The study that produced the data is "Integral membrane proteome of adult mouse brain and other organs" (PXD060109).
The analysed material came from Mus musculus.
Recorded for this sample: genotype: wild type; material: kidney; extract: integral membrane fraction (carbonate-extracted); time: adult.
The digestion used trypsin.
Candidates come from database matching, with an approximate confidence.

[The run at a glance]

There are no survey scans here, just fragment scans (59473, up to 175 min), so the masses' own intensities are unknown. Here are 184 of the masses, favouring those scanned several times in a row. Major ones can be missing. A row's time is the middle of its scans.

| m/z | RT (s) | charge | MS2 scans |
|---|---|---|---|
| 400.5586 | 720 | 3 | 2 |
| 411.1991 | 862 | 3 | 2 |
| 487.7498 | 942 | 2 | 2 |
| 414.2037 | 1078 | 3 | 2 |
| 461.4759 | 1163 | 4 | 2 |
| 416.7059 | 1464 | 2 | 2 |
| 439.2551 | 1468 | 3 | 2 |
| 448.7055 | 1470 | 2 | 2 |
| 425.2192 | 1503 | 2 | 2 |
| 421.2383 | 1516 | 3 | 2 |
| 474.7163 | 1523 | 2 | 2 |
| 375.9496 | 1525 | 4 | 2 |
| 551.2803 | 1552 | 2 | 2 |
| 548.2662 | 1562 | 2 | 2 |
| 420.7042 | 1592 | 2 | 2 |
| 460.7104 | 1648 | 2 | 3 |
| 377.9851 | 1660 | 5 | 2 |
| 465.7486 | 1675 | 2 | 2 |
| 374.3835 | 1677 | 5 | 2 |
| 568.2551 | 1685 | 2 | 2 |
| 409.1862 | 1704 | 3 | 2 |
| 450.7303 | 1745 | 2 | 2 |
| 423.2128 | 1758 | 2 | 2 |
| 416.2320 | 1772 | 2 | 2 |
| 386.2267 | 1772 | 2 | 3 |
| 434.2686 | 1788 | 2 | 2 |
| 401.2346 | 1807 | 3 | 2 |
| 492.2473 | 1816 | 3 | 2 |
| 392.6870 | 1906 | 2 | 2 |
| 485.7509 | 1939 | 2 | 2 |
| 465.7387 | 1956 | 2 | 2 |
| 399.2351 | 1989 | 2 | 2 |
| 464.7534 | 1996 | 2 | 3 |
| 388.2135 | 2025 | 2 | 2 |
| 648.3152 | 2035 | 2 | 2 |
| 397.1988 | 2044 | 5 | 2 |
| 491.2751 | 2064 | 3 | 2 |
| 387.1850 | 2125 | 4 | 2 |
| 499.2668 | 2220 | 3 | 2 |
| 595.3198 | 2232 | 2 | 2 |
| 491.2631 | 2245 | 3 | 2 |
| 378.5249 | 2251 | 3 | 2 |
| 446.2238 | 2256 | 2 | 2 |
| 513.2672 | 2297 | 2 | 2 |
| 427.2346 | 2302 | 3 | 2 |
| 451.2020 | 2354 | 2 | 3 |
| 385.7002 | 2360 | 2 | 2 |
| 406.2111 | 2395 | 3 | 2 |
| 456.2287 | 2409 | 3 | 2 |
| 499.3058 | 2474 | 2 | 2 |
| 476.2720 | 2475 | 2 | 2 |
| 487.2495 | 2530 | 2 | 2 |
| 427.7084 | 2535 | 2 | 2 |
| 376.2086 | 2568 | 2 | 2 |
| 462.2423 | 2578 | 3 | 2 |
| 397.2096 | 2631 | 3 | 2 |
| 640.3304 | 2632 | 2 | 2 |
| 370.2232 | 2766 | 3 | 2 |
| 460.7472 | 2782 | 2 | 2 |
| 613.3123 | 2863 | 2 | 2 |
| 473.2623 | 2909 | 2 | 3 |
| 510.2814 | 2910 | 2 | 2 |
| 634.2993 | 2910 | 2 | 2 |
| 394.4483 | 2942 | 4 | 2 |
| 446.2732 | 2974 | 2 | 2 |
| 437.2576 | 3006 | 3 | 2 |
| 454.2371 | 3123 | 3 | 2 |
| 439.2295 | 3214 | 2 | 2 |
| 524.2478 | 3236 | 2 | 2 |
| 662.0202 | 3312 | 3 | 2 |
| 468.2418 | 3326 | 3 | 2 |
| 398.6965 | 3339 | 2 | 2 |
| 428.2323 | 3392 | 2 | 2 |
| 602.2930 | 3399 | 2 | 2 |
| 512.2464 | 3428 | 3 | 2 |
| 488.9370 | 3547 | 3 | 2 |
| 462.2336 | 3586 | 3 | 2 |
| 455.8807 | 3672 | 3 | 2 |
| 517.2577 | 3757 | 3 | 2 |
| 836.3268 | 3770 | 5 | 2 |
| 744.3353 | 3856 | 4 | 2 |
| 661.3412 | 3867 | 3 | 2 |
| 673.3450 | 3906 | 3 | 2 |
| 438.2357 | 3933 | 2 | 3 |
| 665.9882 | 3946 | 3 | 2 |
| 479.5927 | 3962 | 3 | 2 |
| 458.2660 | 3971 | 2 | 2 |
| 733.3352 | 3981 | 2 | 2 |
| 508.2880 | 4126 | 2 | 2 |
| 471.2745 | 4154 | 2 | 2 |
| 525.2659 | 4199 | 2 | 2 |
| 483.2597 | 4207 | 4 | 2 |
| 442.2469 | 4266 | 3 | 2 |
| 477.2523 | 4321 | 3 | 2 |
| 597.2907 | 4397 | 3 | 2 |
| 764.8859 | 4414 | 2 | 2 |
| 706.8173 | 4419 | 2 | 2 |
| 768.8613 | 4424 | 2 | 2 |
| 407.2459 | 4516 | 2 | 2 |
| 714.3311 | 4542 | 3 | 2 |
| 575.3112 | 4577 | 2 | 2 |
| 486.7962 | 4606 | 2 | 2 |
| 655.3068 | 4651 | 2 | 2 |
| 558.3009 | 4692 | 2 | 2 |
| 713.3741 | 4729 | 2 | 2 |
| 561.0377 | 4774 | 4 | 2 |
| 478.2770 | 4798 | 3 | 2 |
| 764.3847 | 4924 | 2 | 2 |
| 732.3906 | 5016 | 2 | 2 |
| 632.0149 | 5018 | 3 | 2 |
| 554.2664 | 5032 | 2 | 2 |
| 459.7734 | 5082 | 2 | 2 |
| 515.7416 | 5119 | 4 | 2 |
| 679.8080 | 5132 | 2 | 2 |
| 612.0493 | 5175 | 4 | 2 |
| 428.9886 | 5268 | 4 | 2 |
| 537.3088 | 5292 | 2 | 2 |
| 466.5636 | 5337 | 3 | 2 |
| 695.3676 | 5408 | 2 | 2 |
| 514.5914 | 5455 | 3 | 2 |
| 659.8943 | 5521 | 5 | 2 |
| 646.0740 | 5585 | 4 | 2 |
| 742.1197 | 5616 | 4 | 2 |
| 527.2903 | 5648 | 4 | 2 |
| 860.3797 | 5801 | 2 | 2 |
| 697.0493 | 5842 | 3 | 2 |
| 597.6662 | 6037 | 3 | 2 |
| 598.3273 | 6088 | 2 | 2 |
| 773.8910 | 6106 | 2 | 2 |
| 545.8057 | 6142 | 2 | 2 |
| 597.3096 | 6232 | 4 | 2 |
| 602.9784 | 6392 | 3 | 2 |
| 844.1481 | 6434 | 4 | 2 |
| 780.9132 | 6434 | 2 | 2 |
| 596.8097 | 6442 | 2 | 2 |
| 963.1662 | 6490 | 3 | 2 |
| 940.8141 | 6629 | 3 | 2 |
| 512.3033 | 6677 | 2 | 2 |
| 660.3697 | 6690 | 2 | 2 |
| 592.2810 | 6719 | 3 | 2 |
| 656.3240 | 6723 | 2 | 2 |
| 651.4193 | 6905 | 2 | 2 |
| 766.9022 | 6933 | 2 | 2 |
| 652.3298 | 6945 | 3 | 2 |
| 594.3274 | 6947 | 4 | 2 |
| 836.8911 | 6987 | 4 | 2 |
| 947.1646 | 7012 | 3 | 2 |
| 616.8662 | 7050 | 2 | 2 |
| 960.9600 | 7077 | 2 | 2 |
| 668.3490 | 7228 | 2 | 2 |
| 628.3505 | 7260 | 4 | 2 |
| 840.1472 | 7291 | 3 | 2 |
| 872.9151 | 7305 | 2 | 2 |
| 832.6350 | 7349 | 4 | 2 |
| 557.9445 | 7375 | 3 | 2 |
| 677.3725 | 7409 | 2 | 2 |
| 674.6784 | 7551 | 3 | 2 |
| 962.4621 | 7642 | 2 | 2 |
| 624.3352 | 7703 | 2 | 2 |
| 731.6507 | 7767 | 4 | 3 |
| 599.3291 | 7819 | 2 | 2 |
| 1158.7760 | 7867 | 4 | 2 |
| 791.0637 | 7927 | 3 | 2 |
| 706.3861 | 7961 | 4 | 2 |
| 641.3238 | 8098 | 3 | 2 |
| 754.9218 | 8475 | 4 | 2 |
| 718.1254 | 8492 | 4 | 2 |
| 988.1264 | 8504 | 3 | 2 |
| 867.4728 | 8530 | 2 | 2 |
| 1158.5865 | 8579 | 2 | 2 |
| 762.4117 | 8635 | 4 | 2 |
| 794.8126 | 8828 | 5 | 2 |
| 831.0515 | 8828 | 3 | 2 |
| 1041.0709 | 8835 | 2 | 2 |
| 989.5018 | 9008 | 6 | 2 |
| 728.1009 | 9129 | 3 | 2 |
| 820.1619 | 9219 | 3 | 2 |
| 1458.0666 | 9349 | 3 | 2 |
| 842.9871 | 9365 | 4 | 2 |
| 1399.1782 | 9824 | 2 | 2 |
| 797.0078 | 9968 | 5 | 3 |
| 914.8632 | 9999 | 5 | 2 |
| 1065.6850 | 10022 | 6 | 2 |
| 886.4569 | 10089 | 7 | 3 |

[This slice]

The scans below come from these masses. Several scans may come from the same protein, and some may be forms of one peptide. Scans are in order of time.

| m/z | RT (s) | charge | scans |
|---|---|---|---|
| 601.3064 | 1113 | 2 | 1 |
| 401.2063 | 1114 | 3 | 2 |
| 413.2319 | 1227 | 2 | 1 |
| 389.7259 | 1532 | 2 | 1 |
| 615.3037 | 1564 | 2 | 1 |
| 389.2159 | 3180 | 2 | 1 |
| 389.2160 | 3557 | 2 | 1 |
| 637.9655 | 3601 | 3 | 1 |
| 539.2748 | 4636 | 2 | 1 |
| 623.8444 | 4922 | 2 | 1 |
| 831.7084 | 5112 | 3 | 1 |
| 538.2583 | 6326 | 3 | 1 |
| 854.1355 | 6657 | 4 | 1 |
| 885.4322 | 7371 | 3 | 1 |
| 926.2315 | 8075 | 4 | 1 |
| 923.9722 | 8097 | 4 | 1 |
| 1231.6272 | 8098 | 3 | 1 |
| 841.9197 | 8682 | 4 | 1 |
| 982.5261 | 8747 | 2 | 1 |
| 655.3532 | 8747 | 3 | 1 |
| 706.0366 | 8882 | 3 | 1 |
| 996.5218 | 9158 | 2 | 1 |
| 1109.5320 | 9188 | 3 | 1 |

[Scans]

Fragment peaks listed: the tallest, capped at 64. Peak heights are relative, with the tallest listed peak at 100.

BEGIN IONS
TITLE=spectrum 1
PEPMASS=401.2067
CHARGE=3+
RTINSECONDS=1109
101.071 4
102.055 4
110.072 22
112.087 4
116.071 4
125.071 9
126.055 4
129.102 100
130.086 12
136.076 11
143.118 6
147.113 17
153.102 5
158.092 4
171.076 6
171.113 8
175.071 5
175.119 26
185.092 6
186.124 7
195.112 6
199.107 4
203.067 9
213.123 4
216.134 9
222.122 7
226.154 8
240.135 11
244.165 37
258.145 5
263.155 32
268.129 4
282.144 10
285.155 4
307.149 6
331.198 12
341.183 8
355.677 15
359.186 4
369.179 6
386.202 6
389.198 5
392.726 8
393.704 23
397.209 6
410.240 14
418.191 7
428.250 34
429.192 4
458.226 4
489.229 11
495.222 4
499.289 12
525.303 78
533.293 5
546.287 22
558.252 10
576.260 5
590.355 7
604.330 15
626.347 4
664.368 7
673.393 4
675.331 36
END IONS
Ion assignments: 147.113 y1 | 244.165 y2 | 331.198 y3 | 428.250 y4 | 525.303 y5 | 263.155 y5^2 | 626.347 y6 | 216.134 b2 | 418.191 b4 | 489.229 b5 | 576.260 b6 | 129.102 y1-H2O | 130.086 y1-NH3 | 226.154 y2-H2O | 410.240 y4-H2O | 199.107 b2-NH3 | 285.155 b3-H2O | 558.252 b6-H2O | 282.144 internal PPS
Peptide: SKSDASTPPSPK (confident, 99%)
Further peaks fit a co-eluting peptide: KQEIVAEKEK (3+, m/z 401.23): 386.202 b3 | 499.289 b4 | 533.293 y4 | 604.330 y5

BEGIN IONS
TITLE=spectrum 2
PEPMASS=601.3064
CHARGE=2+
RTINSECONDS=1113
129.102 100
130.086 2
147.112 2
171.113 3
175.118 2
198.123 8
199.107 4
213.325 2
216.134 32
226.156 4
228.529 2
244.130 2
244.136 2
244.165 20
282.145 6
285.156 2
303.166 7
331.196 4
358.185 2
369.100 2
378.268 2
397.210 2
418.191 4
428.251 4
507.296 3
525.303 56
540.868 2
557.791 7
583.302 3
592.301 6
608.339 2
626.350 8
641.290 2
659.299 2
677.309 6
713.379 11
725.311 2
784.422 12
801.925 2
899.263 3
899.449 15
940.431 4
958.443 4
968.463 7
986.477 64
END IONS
The same neutral mass as scan 1, at another charge and at about the same time. Recurring here: that scan's b2, b4, y1, y2, y3, y4, y5 and y6.
Ion assignments: 147.112 y1 | 244.165 y2 | 331.196 y3 | 428.251 y4 | 525.303 y5 | 626.350 y6 | 713.379 y7 | 784.422 y8 | 899.449 y9 | 986.477 y10 | 557.791 y11^2 | 216.134 b2 | 303.166 b3 | 418.191 b4 | 677.309 b7 | 958.443 b10 | 129.102 y1-H2O | 130.086 y1-NH3 | 226.156 y2-H2O | 507.296 y5-H2O | 608.339 y6-H2O | 968.463 y10-H2O | 198.123 b2-H2O | 199.107 b2-NH3 | 285.156 b3-H2O | 659.299 b7-H2O | 940.431 b10-H2O | 592.301 parent-H2O^2 | 282.145 internal PPS
Peptide: SKSDASTPPSPK (confident, 99%)

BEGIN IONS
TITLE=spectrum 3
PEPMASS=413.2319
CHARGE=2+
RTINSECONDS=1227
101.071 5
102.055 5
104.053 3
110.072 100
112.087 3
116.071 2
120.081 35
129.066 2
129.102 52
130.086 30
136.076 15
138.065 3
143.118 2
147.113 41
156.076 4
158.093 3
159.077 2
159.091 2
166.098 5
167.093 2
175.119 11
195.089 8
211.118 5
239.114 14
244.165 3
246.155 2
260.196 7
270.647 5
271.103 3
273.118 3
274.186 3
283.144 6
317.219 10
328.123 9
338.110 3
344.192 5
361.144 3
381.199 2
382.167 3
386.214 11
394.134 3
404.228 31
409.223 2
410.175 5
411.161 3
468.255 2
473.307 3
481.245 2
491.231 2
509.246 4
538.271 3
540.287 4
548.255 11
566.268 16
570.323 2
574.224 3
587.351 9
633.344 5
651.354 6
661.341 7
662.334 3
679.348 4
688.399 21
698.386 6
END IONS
Ion assignments: 147.113 y1 | 260.196 y2 | 317.219 y3 | 473.307 y5 | 587.351 y6 | 688.399 y7 | 239.114 b2 | 410.175 b4 | 509.246 b5 | 566.268 b6 | 679.348 b7 | 129.102 y1-H2O | 130.086 y1-NH3 | 570.323 y6-NH3 | 491.231 b5-H2O | 548.255 b6-H2O | 661.341 b7-H2O | 211.118 a2 | 538.271 a6 | 651.354 a7 | 404.228 parent-H2O^2 | 273.118 internal TNG | 110.072 imm. H
Peptide: HTNGVGLK (confident, 99%)

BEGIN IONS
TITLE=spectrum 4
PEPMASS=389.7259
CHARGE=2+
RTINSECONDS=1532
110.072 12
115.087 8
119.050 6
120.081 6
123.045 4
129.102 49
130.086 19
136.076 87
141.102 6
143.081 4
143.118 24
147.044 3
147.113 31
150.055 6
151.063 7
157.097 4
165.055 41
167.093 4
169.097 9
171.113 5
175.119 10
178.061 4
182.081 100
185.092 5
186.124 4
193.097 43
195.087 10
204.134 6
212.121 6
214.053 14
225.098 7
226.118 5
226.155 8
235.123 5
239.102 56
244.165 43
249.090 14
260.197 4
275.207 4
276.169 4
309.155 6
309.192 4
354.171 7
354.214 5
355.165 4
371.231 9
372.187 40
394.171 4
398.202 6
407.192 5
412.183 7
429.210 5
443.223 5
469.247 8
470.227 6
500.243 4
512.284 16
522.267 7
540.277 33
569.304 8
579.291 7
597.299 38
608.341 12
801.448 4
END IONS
Ion assignments: 147.113 y1 | 275.207 y2 | 608.341 y5 | 354.214 y6^2 | 171.113 b2 | 129.102 y1-H2O | 130.086 y1-NH3 | 143.118 a2 | 120.081 imm. F
Peptide: AVDAFKK (leaning, 65%) / AVSIFNK (doubtful, 5%) / something else (doubtful, 30%)
Further peaks fit a co-eluting peptide: KGGEPAGY (2+, m/z 389.69): 182.081 y1 | 186.124 b2 | 239.102 y2 | 372.187 b4 | 407.192 y4 | 540.277 b6 | 597.299 b7

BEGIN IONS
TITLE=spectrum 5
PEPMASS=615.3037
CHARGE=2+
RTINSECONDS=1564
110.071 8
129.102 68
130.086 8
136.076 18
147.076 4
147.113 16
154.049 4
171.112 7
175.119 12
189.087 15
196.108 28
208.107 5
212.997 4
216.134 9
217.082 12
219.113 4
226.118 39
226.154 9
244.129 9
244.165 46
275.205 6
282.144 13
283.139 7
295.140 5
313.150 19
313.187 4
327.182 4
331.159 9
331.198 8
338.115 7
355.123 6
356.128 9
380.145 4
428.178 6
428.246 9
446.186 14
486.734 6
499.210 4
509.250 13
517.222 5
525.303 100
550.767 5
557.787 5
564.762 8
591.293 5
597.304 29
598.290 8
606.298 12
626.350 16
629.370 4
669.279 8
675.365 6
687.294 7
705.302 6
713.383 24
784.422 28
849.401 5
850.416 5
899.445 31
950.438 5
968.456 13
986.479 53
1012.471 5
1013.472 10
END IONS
Against scan 1, this peptide measures about 27.99 Da heavier. The peaks in common include that scan's y1, y2, y3, y4, y5 and y6. Shifted by that mass: scan 1's b2 to 244.129, b4 to 446.186, b5 to 517.222.
Ion assignments: 147.113 y1 | 244.165 y2 | 331.198 y3 | 428.246 y4 | 525.303 y5 | 626.350 y6 | 713.383 y7 | 784.422 y8 | 899.445 y9 | 986.479 y10 | 557.787 y11^2 | 244.129 b2 | 331.159 b3 | 446.186 b4 | 517.222 b5 | 705.302 b7 | 129.102 y1-H2O | 130.086 y1-NH3 | 226.154 y2-H2O | 313.187 y3-H2O | 968.456 y10-H2O | 226.118 b2-H2O | 313.150 b3-H2O | 428.178 b4-H2O | 499.210 b5-H2O | 687.294 b7-H2O | 216.134 a2 | 606.298 parent-H2O^2 | 189.087 internal ST | 282.144 internal PPS
Peptide: [+27.9949]-SKSDASTPPSPK (fairly confident, 90%)

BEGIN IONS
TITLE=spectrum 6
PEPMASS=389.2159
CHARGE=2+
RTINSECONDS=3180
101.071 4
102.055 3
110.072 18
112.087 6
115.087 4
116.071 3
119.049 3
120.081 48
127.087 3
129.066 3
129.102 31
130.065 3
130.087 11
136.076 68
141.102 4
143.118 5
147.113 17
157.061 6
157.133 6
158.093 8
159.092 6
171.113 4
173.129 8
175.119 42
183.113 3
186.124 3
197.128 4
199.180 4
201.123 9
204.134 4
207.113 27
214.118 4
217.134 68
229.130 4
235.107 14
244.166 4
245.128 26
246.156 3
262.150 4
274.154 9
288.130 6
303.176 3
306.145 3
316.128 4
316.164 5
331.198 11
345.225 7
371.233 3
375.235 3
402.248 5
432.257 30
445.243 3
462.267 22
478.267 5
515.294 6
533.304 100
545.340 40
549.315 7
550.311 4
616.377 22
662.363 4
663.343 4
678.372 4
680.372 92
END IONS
Ion assignments: 175.119 y1 | 262.150 y2 | 375.235 y3 | 462.267 y4 | 533.304 y5 | 680.372 y6 | 245.128 b2 | 316.164 b3 | 158.093 y1-NH3 | 445.243 y4-NH3 | 515.294 y5-H2O | 662.363 y6-H2O | 663.343 y6-NH3 | 217.134 a2 | 173.129 internal SL-CO | 183.113 internal SL-H2O | 201.123 internal SL | 306.145 internal FAS | 112.087 imm. R-NH3 | 120.081 imm. F
Peptide: PFASLSR (confident, 99%)

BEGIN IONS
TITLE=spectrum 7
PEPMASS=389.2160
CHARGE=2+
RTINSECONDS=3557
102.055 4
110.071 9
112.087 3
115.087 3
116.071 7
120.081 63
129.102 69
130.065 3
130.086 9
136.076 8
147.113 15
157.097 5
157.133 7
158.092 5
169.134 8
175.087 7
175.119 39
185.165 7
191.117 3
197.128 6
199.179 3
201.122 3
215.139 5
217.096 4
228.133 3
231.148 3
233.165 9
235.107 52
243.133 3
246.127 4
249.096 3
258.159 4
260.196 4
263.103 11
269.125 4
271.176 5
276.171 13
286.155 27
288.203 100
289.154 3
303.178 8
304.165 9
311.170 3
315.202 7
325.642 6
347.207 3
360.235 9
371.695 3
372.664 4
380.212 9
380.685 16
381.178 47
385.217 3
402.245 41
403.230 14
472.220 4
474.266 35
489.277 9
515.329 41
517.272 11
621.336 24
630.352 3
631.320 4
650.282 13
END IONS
Ion assignments: no ion series assigned
Peptide: no confident match

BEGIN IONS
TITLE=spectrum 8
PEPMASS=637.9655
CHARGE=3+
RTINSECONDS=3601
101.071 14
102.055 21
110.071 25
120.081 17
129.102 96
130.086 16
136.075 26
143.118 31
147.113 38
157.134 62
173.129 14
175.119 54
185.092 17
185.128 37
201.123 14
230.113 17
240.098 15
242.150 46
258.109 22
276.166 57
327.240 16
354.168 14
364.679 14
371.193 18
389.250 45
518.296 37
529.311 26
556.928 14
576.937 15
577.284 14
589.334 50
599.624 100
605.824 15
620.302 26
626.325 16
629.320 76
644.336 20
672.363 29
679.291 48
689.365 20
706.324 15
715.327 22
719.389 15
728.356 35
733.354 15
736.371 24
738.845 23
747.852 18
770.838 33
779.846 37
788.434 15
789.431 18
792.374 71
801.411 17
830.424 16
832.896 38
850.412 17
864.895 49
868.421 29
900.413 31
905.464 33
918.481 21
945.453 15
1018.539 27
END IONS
Ion assignments: 147.113 y1 | 529.311 y4 | 644.336 y5 | 830.424 y6 | 945.453 y7 | 850.412 y13^2 | 599.624 y14^3 | 129.102 y1-H2O | 130.086 y1-NH3 | 626.325 y5-H2O | 185.092 a2 | 102.055 imm. E
Peptide: DPEDRKPEDWDERPK (fairly confident, 90%)

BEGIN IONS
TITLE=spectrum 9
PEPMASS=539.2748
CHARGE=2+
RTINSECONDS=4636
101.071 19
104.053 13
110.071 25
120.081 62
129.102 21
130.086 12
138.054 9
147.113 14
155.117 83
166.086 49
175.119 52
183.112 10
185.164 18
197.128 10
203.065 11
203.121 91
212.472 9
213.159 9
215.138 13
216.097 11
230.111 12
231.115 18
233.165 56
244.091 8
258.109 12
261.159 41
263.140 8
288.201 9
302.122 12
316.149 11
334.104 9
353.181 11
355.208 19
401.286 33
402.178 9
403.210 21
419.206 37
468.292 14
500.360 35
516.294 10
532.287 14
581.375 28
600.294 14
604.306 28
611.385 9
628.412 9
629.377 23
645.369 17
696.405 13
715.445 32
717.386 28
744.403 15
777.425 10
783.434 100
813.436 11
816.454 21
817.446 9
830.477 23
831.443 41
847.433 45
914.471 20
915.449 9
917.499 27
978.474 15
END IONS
Ion assignments: 175.119 y1 | 419.206 y3 | 532.287 y4 | 645.369 y5 | 847.433 y7 | 978.474 y8 | 231.115 b2 | 355.208 y3-CH4SO | 402.178 y3-NH3 | 468.292 y4-CH4SO | 581.375 y5-CH4SO | 696.405 y6-CH4SO | 783.434 y7-CH4SO | 914.471 y8-CH4SO | 203.121 a2 | 316.149 internal SDL | 334.104 internal MSD | 104.053 imm. M
Peptide: VMSDLLPM[+15.9949]R (fairly confident, 95%)

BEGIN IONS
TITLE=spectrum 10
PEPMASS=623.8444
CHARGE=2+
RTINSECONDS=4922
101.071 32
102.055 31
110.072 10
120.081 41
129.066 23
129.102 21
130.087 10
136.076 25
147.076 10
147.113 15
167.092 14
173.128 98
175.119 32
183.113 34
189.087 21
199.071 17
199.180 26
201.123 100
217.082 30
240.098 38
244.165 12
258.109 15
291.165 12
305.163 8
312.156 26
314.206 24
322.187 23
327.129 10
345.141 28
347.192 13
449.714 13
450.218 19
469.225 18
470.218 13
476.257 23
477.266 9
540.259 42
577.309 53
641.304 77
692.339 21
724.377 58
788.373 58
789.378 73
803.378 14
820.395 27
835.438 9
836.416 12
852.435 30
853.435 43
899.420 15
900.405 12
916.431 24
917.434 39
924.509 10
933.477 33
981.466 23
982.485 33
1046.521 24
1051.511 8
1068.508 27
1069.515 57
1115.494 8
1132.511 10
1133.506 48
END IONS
Ion assignments: 147.113 y1 | 291.165 y3 | 692.339 y6 | 820.395 y7 | 933.477 y8 | 201.123 b2 | 314.206 b3 | 129.102 y1-H2O | 130.087 y1-NH3 | 803.378 y7-NH3 | 183.113 b2-H2O | 173.128 a2 | 101.071 imm. Q
Peptide: SLLIQC[+57.0215]QLSGK (confident, 99%)

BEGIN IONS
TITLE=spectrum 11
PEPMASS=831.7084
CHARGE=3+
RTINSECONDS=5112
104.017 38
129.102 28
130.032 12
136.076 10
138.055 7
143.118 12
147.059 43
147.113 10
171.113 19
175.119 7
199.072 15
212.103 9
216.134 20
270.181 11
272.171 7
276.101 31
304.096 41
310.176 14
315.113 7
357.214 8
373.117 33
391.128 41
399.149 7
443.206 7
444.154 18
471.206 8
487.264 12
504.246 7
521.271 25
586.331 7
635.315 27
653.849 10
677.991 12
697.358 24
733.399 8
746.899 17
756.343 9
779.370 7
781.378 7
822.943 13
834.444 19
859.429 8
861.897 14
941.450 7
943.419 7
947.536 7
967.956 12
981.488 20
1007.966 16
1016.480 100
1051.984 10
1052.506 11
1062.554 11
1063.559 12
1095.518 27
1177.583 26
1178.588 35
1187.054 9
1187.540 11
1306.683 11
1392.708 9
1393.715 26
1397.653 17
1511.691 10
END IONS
Ion assignments: 147.113 y1 | 310.176 y2 | 521.271 y4 | 635.315 y5 | 781.378 y12^2 | 859.429 y14^2 | 967.956 y16^2 | 1016.480 y17^2 | 1095.518 y19^2 | 304.096 b2 | 391.128 b3 | 129.102 y1-H2O | 504.246 y4-NH3 | 1007.966 y17-NH3^2 | 373.117 b3-H2O | 444.154 b4-H2O | 147.059 a1 | 276.101 a2 | 212.103 internal NP | 315.113 internal PGC[+57.0215] | 136.076 imm. Y
Peptide: C[+71.0371]ESAPGC[+57.0215]GVWQRPMIDNPNYK (leaning, 75%) / something else (doubtful, 25%)

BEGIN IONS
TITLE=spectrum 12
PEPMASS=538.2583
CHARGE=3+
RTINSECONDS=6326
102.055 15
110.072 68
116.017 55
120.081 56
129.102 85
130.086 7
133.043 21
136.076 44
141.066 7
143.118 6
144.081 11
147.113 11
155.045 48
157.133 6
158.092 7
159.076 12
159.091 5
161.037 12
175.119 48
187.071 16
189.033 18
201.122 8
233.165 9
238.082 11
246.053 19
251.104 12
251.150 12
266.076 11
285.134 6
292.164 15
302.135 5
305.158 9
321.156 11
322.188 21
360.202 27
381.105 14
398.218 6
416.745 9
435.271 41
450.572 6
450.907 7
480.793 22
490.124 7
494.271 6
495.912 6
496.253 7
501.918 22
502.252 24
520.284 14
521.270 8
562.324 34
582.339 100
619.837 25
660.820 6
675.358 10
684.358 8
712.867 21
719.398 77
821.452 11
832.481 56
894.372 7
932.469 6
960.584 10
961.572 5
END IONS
Ion assignments: 175.119 y1 | 322.188 y2 | 435.271 y3 | 582.339 y4 | 719.398 y5 | 360.202 y5^2 | 832.481 y6 | 416.745 y6^2 | 960.584 y7 | 480.793 y7^2 | 562.324 y8^2 | 619.837 y9^2 | 684.358 y10^2 | 712.867 y11^2 | 189.033 b1 | 246.053 b2 | 490.124 b4 | 894.372 b7 | 158.092 y1-NH3 | 305.158 y2-NH3 | 675.358 y10-H2O^2 | 161.037 a1 | 159.076 internal GE-CO | 187.071 internal GE | 251.150 internal LH | 285.134 internal HF | 292.164 internal YK | 398.218 internal LHF | 102.055 imm. E | 110.072 imm. H | 120.081 imm. F | 133.043 imm. C(cam) | 136.076 imm. Y
Peptide: [+27.9949]-C[+57.0215]GEDYKLHFIFR (fairly confident, 90%)

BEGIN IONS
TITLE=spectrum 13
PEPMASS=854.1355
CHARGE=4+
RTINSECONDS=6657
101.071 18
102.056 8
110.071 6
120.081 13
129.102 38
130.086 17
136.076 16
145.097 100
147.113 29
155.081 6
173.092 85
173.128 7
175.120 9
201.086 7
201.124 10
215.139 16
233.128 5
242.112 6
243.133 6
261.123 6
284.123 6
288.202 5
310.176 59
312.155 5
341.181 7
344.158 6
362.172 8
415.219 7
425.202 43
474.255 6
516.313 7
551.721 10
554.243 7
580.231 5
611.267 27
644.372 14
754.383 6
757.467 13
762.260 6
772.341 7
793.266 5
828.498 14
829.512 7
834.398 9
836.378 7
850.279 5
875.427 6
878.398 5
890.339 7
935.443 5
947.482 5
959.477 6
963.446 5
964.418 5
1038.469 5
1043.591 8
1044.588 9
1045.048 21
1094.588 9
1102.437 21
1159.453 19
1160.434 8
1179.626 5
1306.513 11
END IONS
Ion assignments: 147.113 y1 | 310.176 y2 | 425.202 y3 | 554.243 y4 | 611.267 y5 | 762.260 y6 | 1102.437 y9 | 551.721 y9^2 | 1159.453 y10 | 580.231 y10^2 | 1306.513 y11 | 173.092 b2 | 415.219 b4 | 129.102 y1-H2O | 130.086 y1-NH3 | 155.081 b2-H2O | 284.123 b3-H2O | 145.097 a2 | 173.128 internal LS-CO | 201.086 internal AE | 201.124 internal LS | 215.139 internal TI | 233.128 internal PY-CO | 243.133 internal EL | 261.123 internal PY | 341.181 internal PDK | 344.158 internal TPY-H2O | 362.172 internal TPY | 101.071 imm. Q | 102.056 imm. E | 110.071 imm. H | 120.081 imm. F | 136.076 imm. Y
Peptide: TAELSLDQFHDKTPYTIM[+15.9949]FGPDKC[+47.9847]GEDYK (doubtful, 30%) / TAELSLDQFHDKTP[+15.9949]YTIMFGPDKC[+47.9847]GEDYK (doubtful, 5%) / something else (leaning, 65%)

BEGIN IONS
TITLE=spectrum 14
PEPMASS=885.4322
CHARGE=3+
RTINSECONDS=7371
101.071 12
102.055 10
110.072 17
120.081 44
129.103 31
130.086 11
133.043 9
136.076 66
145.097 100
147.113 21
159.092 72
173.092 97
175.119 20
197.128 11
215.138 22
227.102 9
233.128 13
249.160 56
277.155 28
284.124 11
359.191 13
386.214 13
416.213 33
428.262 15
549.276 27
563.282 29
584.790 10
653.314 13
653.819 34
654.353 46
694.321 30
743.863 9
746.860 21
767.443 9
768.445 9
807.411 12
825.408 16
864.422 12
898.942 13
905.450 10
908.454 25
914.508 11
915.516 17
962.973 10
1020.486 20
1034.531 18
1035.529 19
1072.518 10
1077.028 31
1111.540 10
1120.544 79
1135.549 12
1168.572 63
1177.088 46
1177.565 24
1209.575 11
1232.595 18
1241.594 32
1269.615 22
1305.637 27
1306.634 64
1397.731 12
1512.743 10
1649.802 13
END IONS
Ion assignments: 147.113 y1 | 359.191 y3 | 416.213 y4 | 563.282 y5 | 694.321 y6 | 807.411 y7 | 908.454 y8 | 1168.572 y10 | 584.790 y10^2 | 1269.615 y11 | 1397.731 y12 | 1512.743 y13 | 1649.802 y14 | 825.408 y14^2 | 898.942 y15^2 | 962.973 y16^2 | 1020.486 y17^2 | 1077.028 y18^2 | 1120.544 y19^2 | 1177.088 y20^2 | 1241.594 y21^2 | 173.092 b2 | 743.863 b13^2 | 129.103 y1-H2O | 130.086 y1-NH3 | 1232.595 y21-H2O^2 | 284.124 b3-H2O | 1111.540 b19-NH3^2 | 145.097 a2 | 197.128 internal TI-H2O | 215.138 internal TI | 101.071 imm. Q | 102.055 imm. E | 110.072 imm. H | 120.081 imm. F | 136.076 imm. Y
Peptide: TAELSLDQFHDKTPYTIMFGPDK (confident, 99%)

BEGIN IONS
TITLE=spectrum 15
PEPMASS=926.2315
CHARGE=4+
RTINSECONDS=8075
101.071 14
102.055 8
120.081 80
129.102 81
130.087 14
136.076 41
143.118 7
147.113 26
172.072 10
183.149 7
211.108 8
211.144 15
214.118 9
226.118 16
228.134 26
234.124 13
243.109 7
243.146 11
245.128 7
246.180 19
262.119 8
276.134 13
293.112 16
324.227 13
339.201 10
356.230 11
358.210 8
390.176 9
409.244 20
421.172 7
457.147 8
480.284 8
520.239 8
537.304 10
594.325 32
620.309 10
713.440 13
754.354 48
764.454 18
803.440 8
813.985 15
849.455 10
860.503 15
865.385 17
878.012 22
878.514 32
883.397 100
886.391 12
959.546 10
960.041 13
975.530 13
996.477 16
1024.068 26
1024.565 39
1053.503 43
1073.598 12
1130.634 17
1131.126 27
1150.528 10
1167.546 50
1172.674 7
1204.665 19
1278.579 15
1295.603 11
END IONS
Ion assignments: 147.113 y1 | 246.180 y2 | 409.244 y3 | 480.284 y4 | 537.304 y5 | 594.325 y6 | 754.354 y7 | 883.397 y8 | 996.477 y9 | 1053.503 y10 | 1167.546 y11 | 1295.603 y12 | 228.134 b2 | 356.230 b3 | 713.440 b6 | 860.503 b7 | 975.530 b8 | 1204.665 b10 | 764.454 b13^2 | 813.985 b14^2 | 878.012 b15^2 | 959.546 b16^2 | 1024.068 b17^2 | 1073.598 b18^2 | 129.102 y1-H2O | 130.087 y1-NH3 | 865.385 y8-H2O | 1150.528 y11-NH3 | 1278.579 y12-NH3 | 211.108 b2-NH3 | 339.201 b3-NH3 | 172.072 internal NG | 183.149 internal PL-CO | 211.144 internal PL | 214.118 internal VN | 234.124 internal NF-CO | 243.109 internal QN | 243.146 internal NK | 245.128 internal PF | 262.119 internal NF | 276.134 internal FQ | 293.112 internal YE | 324.227 internal PLI | 358.210 internal PFL | 390.176 internal NFQ | 421.172 internal QYE | 520.239 internal VQYE | 620.309 internal PFLFD | 101.071 imm. Q | 102.055 imm. E | 120.081 imm. F | 136.076 imm. Y | 878.514 b15^2+i | 960.041 b16^2+i | 1024.565 b17^2+i
Peptide: LNKPFLFDTKPLIVQYEVNFQNGIEC[+57.0215]GGAYVK (confident, 99%)

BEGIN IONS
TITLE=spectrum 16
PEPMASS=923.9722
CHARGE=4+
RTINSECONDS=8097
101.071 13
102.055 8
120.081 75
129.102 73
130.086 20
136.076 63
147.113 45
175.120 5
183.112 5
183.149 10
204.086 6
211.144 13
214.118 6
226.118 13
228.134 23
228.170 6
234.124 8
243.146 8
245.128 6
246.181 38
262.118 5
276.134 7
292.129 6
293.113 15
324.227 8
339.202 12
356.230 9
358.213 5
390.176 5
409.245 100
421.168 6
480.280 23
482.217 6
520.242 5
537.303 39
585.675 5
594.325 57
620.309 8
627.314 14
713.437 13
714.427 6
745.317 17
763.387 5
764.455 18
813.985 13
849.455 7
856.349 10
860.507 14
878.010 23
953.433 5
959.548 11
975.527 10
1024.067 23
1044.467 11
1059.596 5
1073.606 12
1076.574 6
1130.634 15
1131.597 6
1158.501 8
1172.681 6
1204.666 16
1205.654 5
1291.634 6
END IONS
Against scan 15, this peptide measures about 9.04 Da lighter. Recurring here: scan 15's b17^2, b18^2, y1, y2, y3, y4, y5 and y6. Shifted by that mass: scan 15's y7 to 745.317, y10 to 1044.467, y11 to 1158.501.
Ion assignments: 147.113 y1 | 246.181 y2 | 409.245 y3 | 480.280 y4 | 537.303 y5 | 594.325 y6 | 745.317 y7 | 1044.467 y10 | 1158.501 y11 | 228.134 b2 | 356.230 b3 | 713.437 b6 | 860.507 b7 | 975.527 b8 | 1076.574 b9 | 1204.666 b10 | 764.455 b13^2 | 813.985 b14^2 | 878.010 b15^2 | 585.675 b15^3 | 959.548 b16^2 | 1024.067 b17^2 | 1073.606 b18^2 | 1130.634 b19^2 | 129.102 y1-H2O | 130.086 y1-NH3 | 228.170 y2-H2O | 856.349 y8-H2O | 339.202 b3-NH3 | 183.149 internal PL-CO | 211.144 internal PL | 214.118 internal VN | 234.124 internal NF-CO | 243.146 internal NK | 245.128 internal PF | 262.118 internal NF | 276.134 internal FQ | 292.129 internal QY | 293.113 internal YE | 324.227 internal PLI | 358.213 internal PFL | 390.176 internal NFQ | 421.168 internal QYE | 520.242 internal VQYE | 620.309 internal PFLFD | 101.071 imm. Q | 102.055 imm. E | 120.081 imm. F | 136.076 imm. Y
Peptide: LNKPFLFDTKPLIVQYEVNFQNGIEC[+47.9847]GGAYVK (fairly confident, 90%)

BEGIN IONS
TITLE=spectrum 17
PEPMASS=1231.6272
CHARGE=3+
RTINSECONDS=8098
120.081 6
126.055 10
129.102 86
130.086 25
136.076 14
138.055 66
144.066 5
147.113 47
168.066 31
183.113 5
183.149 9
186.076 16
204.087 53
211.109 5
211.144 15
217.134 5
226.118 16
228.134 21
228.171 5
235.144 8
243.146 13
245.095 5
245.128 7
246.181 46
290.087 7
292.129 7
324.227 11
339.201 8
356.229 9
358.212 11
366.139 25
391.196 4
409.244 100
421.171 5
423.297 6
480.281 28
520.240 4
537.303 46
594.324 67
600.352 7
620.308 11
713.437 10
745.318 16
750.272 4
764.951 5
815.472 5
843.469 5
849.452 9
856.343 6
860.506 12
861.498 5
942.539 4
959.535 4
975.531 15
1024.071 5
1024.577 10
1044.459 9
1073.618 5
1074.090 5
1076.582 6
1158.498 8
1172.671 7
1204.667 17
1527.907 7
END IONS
Same neutral mass as scan 16, in a different charge state and at about the same time. The peaks in common include that scan's y2, y3, y4, y5, y6, y7, y10 and y11.
Ion assignments: 147.113 y1 | 246.181 y2 | 409.244 y3 | 480.281 y4 | 537.303 y5 | 594.324 y6 | 745.318 y7 | 1044.459 y10 | 1158.498 y11 | 228.134 b2 | 356.229 b3 | 600.352 b5 | 713.437 b6 | 860.506 b7 | 975.531 b8 | 1076.582 b9 | 1204.667 b10 | 1527.907 b13 | 959.535 b16^2 | 1024.071 b17^2 | 1073.618 b18^2 | 129.102 y1-H2O | 130.086 y1-NH3 | 228.171 y2-H2O | 856.343 y8-H2O | 211.109 b2-NH3 | 339.201 b3-NH3 | 843.469 b7-NH3 | 183.149 internal PL-CO | 211.144 internal PL | 217.134 internal PF-CO | 243.146 internal NK | 245.128 internal PF | 292.129 internal QY | 324.227 internal PLI | 358.212 internal PFL | 391.196 internal VQY | 421.171 internal QYE | 423.297 internal PLIV | 520.240 internal VQYE | 620.308 internal PFLFD | 120.081 imm. F | 136.076 imm. Y | 1024.577 b17^2+i
Peptide: LNKPFLFDTKPLIVQYEVNFQNGIEC[+47.9847]GGAYVK (fairly confident, 90%)

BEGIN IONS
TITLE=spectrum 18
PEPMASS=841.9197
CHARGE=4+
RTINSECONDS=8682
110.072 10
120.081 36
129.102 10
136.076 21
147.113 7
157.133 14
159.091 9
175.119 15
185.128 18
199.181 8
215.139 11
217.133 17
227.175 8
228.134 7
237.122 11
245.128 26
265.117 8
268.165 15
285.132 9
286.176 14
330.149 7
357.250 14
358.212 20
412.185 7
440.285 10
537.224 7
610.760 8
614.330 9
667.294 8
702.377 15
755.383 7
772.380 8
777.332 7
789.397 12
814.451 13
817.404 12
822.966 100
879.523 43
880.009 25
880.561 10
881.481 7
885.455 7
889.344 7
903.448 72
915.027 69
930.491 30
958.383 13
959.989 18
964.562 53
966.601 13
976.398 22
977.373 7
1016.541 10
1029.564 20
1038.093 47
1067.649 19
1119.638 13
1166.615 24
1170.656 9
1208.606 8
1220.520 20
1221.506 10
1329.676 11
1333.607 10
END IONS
Ion assignments: 175.119 y1 | 702.377 y6 | 817.404 y7 | 930.491 y8 | 1029.564 y9 | 1166.615 y10 | 1329.676 y11 | 789.397 y13^2 | 903.448 y15^2 | 959.989 y16^2 | 1016.541 y17^2 | 285.132 b2 | 976.398 b9 | 537.224 b10^2 | 1220.520 b11 | 610.760 b11^2 | 1333.607 b12 | 228.134 y4-NH3^2 | 958.383 b9-H2O | 330.149 internal PMT | 358.212 internal PFL | 412.185 internal TFY | 110.072 imm. H | 120.081 imm. F | 136.076 imm. Y
Peptide: FHVDSSSESPFLILPMTFYHVLDETSPLR (confident, 99%)

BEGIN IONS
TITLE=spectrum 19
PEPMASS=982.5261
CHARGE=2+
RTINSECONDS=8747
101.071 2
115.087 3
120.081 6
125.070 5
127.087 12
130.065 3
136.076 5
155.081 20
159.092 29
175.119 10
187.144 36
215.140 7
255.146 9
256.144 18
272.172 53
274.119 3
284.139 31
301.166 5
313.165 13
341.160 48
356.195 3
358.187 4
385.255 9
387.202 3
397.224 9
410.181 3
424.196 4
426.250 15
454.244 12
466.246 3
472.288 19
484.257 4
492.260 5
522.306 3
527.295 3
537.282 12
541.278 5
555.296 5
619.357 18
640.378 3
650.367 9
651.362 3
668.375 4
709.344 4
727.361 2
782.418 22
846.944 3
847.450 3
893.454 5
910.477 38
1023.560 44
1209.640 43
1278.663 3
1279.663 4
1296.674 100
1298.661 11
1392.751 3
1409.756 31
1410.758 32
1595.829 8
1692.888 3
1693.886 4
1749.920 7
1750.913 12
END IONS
Ion assignments: 175.119 y1 | 272.172 y2 | 385.255 y3 | 472.288 y4 | 619.357 y5 | 782.418 y6 | 910.477 y7 | 1023.560 y8 | 1209.640 y9 | 1296.674 y10 | 1409.756 y11 | 1595.829 y12 | 846.944 y13^2 | 1749.920 y14 | 215.140 b2 | 555.296 b5 | 668.375 b6 | 1692.888 b14 | 255.146 y2-NH3 | 893.454 y7-NH3 | 1278.663 y10-H2O | 537.282 b5-H2O | 650.367 b6-H2O | 187.144 a2 | 527.295 a5 | 640.378 a6 | 127.087 internal GP-CO | 155.081 internal GP | 256.144 internal PW-CO | 274.119 internal SW | 284.139 internal PW | 341.160 internal GPW | 387.202 internal WLS | 397.224 internal PWL | 454.244 internal IGPW | 484.257 internal PWLS | 101.071 imm. Q | 120.081 imm. F | 136.076 imm. Y | 159.092 imm. W | 847.450 y13^2+i | 1279.663 y10-H2O+i | 1410.758 y11+i | 1693.886 b14+i | 1750.913 y14+i
Peptide: TIGPWLSWLQYFSIPR (confident, 99%)

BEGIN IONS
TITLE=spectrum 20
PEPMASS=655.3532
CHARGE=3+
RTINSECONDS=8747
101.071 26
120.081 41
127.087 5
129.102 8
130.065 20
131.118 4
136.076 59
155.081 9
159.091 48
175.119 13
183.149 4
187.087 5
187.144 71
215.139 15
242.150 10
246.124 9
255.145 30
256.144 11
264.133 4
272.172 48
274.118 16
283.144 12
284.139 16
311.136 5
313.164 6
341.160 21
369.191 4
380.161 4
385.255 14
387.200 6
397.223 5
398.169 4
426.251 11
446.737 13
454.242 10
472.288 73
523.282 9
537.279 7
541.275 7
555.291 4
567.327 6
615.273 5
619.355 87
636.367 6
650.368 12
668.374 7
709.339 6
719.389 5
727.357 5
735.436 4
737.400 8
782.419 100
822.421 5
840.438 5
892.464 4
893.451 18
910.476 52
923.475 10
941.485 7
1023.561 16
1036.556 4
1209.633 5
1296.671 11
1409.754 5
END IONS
Same neutral mass as scan 19, at another charge and at about the same time. The peaks in common include scan 19's y4, y5, y6, y7, y8, y9, y10 and y11.
Ion assignments: 175.119 y1 | 272.172 y2 | 385.255 y3 | 472.288 y4 | 619.355 y5 | 782.419 y6 | 910.476 y7 | 1023.561 y8 | 1209.633 y9 | 1296.671 y10 | 1409.754 y11 | 215.139 b2 | 555.291 b5 | 668.374 b6 | 941.485 b8 | 255.145 y2-NH3 | 892.464 y7-H2O | 893.451 y7-NH3 | 446.737 y7-H2O^2 | 537.279 b5-H2O | 650.368 b6-H2O | 737.400 b7-H2O | 923.475 b8-H2O | 1036.556 b9-H2O | 187.144 a2 | 127.087 internal GP-CO | 155.081 internal GP | 242.150 internal LQ | 246.124 internal SW-CO | 256.144 internal PW-CO | 274.118 internal SW | 283.144 internal YF-CO | 284.139 internal PW | 311.136 internal YF | 341.160 internal GPW | 369.191 internal WLS-H2O | 380.161 internal YFS-H2O | 387.200 internal WLS | 397.223 internal PWL | 398.169 internal YFS | 454.242 internal IGPW | 101.071 imm. Q | 120.081 imm. F | 136.076 imm. Y | 159.091 imm. W
Peptide: TIGPWLSWLQYFSIPR (confident, 99%)

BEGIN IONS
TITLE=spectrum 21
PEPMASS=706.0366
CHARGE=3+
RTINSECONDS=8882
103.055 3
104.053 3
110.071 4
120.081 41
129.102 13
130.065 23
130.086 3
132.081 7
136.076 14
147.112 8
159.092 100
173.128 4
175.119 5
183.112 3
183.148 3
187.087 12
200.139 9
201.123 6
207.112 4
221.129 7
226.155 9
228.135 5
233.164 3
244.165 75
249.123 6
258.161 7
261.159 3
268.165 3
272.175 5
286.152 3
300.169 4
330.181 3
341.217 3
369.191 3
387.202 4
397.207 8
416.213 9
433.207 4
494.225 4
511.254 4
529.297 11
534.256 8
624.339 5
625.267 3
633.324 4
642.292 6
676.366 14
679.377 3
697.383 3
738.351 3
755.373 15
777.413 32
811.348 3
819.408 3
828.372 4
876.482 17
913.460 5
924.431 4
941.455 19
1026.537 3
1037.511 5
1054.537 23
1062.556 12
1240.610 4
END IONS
Ion assignments: 147.112 y1 | 244.165 y2 | 416.213 y4 | 529.297 y5 | 676.366 y6 | 777.413 y7 | 876.482 y8 | 1062.556 y9 | 268.165 b3 | 624.339 b6 | 755.373 b7 | 941.455 b8 | 1054.537 b9 | 1240.610 b10 | 129.102 y1-H2O | 130.086 y1-NH3 | 226.155 y2-H2O | 738.351 b7-NH3 | 924.431 b8-NH3 | 1037.511 b9-NH3 | 183.148 a2 | 913.460 a8 | 1026.537 a9 | 173.128 internal VT-CO | 183.112 internal VT-H2O | 201.123 internal VT | 221.129 internal TF-CO | 233.164 internal FL-CO | 249.123 internal TF | 258.161 internal WV-CO | 261.159 internal FL | 272.175 internal WL-CO | 286.152 internal WV | 300.169 internal WL | 369.191 internal WVT-H2O | 387.202 internal WVT | 397.207 internal PGLE | 433.207 internal FLGD | 511.254 internal PGLEN | 642.292 internal PGLENM | 104.053 imm. M | 120.081 imm. F | 159.092 imm. W
Peptide: LPGLENMWLWVTFLGDPK (confident, 99%)

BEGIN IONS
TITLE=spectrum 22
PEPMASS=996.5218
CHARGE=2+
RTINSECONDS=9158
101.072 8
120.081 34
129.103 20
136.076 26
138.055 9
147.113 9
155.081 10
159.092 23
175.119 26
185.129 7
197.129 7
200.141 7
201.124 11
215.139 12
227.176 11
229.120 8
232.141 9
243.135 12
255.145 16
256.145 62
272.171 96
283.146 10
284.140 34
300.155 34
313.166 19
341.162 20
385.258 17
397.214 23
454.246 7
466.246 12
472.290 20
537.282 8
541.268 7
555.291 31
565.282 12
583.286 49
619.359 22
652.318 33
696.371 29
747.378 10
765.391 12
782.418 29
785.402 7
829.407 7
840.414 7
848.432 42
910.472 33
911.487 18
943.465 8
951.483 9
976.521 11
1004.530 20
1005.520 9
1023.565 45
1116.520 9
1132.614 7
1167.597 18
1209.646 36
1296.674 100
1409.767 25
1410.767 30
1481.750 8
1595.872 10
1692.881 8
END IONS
Against scan 20, this peptide measures about 27.99 Da heavier. Shared peaks include that scan's y4, y5, y6, y7, y8, y9, y10 and y11. Shifted by that mass: that scan's b2 to 243.135, b5 to 583.286, b6 to 696.371.
Ion assignments: 175.119 y1 | 272.171 y2 | 385.258 y3 | 472.290 y4 | 619.359 y5 | 782.418 y6 | 910.472 y7 | 1023.565 y8 | 1209.646 y9 | 1296.674 y10 | 1409.767 y11 | 1692.881 y13 | 243.135 b2 | 300.155 b3 | 397.214 b4 | 583.286 b5 | 696.371 b6 | 255.145 y2-NH3 | 565.282 b5-H2O | 765.391 b7-H2O | 951.483 b8-H2O | 215.139 a2 | 555.291 a5 | 155.081 internal GP | 201.124 internal LS | 256.145 internal PW-CO | 284.140 internal PW | 341.162 internal GPW | 454.246 internal IGPW | 101.072 imm. Q | 120.081 imm. F | 136.076 imm. Y | 159.092 imm. W | 1410.767 y11+i
Peptide: [+27.9949]-TIGPWLSWLQYFSIPR (leaning, 80%) / something else (doubtful, 20%)

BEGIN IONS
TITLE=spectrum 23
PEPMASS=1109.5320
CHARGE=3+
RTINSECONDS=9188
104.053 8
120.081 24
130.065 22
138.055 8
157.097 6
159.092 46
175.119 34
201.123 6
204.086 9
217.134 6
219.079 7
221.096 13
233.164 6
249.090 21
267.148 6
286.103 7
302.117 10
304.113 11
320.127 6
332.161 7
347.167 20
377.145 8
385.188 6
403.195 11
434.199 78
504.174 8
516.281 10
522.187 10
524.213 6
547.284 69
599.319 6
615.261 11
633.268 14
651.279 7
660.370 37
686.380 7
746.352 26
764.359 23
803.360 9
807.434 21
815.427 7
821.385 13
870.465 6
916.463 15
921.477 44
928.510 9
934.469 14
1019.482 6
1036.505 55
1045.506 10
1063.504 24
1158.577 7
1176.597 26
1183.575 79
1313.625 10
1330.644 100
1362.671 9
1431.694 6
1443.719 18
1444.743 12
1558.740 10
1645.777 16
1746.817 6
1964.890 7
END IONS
Ion assignments: 175.119 y1 | 347.167 y3 | 434.199 y4 | 547.284 y5 | 660.370 y6 | 807.434 y7 | 921.477 y8 | 1036.505 y9 | 1183.575 y10 | 1330.644 y11 | 1443.719 y12 | 1558.740 y13 | 1645.777 y14 | 1746.817 y15 | 1964.890 y17 | 249.090 b2 | 651.279 b6 | 764.359 b7 | 821.385 b8 | 934.469 b9 | 1063.504 b10 | 1176.597 b11 | 1362.671 b12 | 1019.482 y9-NH3 | 1313.625 y11-NH3 | 633.268 b6-H2O | 746.352 b7-H2O | 803.360 b8-H2O | 870.465 b9-CH4SO | 916.463 b9-H2O | 1045.506 b10-H2O | 1158.577 b11-H2O | 1431.694 b13-H2O | 221.096 a2 | 201.123 internal IS | 219.079 internal SM | 286.103 internal TSD-H2O | 302.117 internal SMT-H2O | 304.113 internal TSD | 320.127 internal SMT | 332.161 internal PFS | 377.145 internal FDN | 403.195 internal PFSA | 516.281 internal PFSAI | 524.213 internal FFDN | 104.053 imm. M | 120.081 imm. F | 159.092 imm. W
Peptide: M[+15.9949]TPFSAIGLELWSMTSDIFFDNFIISGDR (confident, 99%)

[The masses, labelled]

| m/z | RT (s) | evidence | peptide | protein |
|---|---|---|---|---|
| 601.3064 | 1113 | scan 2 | SKSDASTPPSPK | Canx |
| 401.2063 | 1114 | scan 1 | SKSDASTPPSPK | Canx |
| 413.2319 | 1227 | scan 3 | HTNGVGLK | Kcnj15 |
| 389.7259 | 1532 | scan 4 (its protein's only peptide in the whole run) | AVDAFKK (uncertain) | Mfsd11, if the peptide is right (rests on one peptide) |
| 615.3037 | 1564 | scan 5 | [+27.9949]-SKSDASTPPSPK | Canx |
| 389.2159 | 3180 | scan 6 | PFASLSR | G6pc3 |
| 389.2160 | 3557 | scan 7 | unknown | - |
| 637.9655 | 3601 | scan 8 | DPEDRKPEDWDERPK | Canx |
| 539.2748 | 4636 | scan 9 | VMSDLLPM[+15.9949]R | Abcg2 |
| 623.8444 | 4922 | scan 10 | SLLIQC[+57.0215]QLSGK | Kcnj15 |
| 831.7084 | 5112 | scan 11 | C[+71.0371]ESAPGC[+57.0215]GVWQRPMIDNPNYK (uncertain) | Canx, if the peptide is right |
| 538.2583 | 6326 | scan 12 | [+27.9949]-C[+57.0215]GEDYKLHFIFR | Canx |
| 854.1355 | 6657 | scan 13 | TAELSLDQFHDKTPYTIM[+15.9949]FGPDKC[+47.9847]GEDYK (only a guess) | Canx, if the peptide is right |
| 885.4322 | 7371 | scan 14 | TAELSLDQFHDKTPYTIMFGPDK | Canx |
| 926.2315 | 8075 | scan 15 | LNKPFLFDTKPLIVQYEVNFQNGIEC[+57.0215]GGAYVK | Canx |
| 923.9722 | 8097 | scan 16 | LNKPFLFDTKPLIVQYEVNFQNGIEC[+47.9847]GGAYVK | Canx |
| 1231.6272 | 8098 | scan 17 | LNKPFLFDTKPLIVQYEVNFQNGIEC[+47.9847]GGAYVK | Canx |
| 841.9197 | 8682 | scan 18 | FHVDSSSESPFLILPMTFYHVLDETSPLR | Kcnj15 |
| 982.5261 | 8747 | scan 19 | TIGPWLSWLQYFSIPR | Abcg2 |
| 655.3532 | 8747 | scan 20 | TIGPWLSWLQYFSIPR | Abcg2 |
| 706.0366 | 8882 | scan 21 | LPGLENMWLWVTFLGDPK | G6pc3 |
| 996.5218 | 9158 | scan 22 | [+27.9949]-TIGPWLSWLQYFSIPR (uncertain) | Abcg2, if the peptide is right |
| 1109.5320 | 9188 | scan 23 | M[+15.9949]TPFSAIGLELWSMTSDIFFDNFIISGDR | Canx |

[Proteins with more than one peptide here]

- Scans 1, 2, 5, 8, 12, 14, 15, 16, 17 and 23: 6 peptides of Calnexin (Canx, P35564). These scans cover residues 47-58, 136-167, 172-206, 279-293 and 417-445 of its 591 residues. Scans 11 and 13 may belong here too.
- Scans 3, 10 and 18: 3 peptides of ATP-sensitive inward rectifier potassium channel 15 (Kcnj15, O88932). These scans cover residues 16-23, 205-215 and 237-265 of its 375 residues.
- Scans 6 and 21: 2 peptides of Glucose-6-phosphatase 3 (G6pc3, Q6NSQ9). These scans cover residues 19-36 and 247-253 of its 346 residues.
- Scans 9, 19 and 20: 2 peptides of Broad substrate specificity ATP-binding cassette transporter ABCG2 (Abcg2, Q7TMS5). These scans cover residues 474-482 and 560-575 of its 657 residues. Scan 22 may belong here too.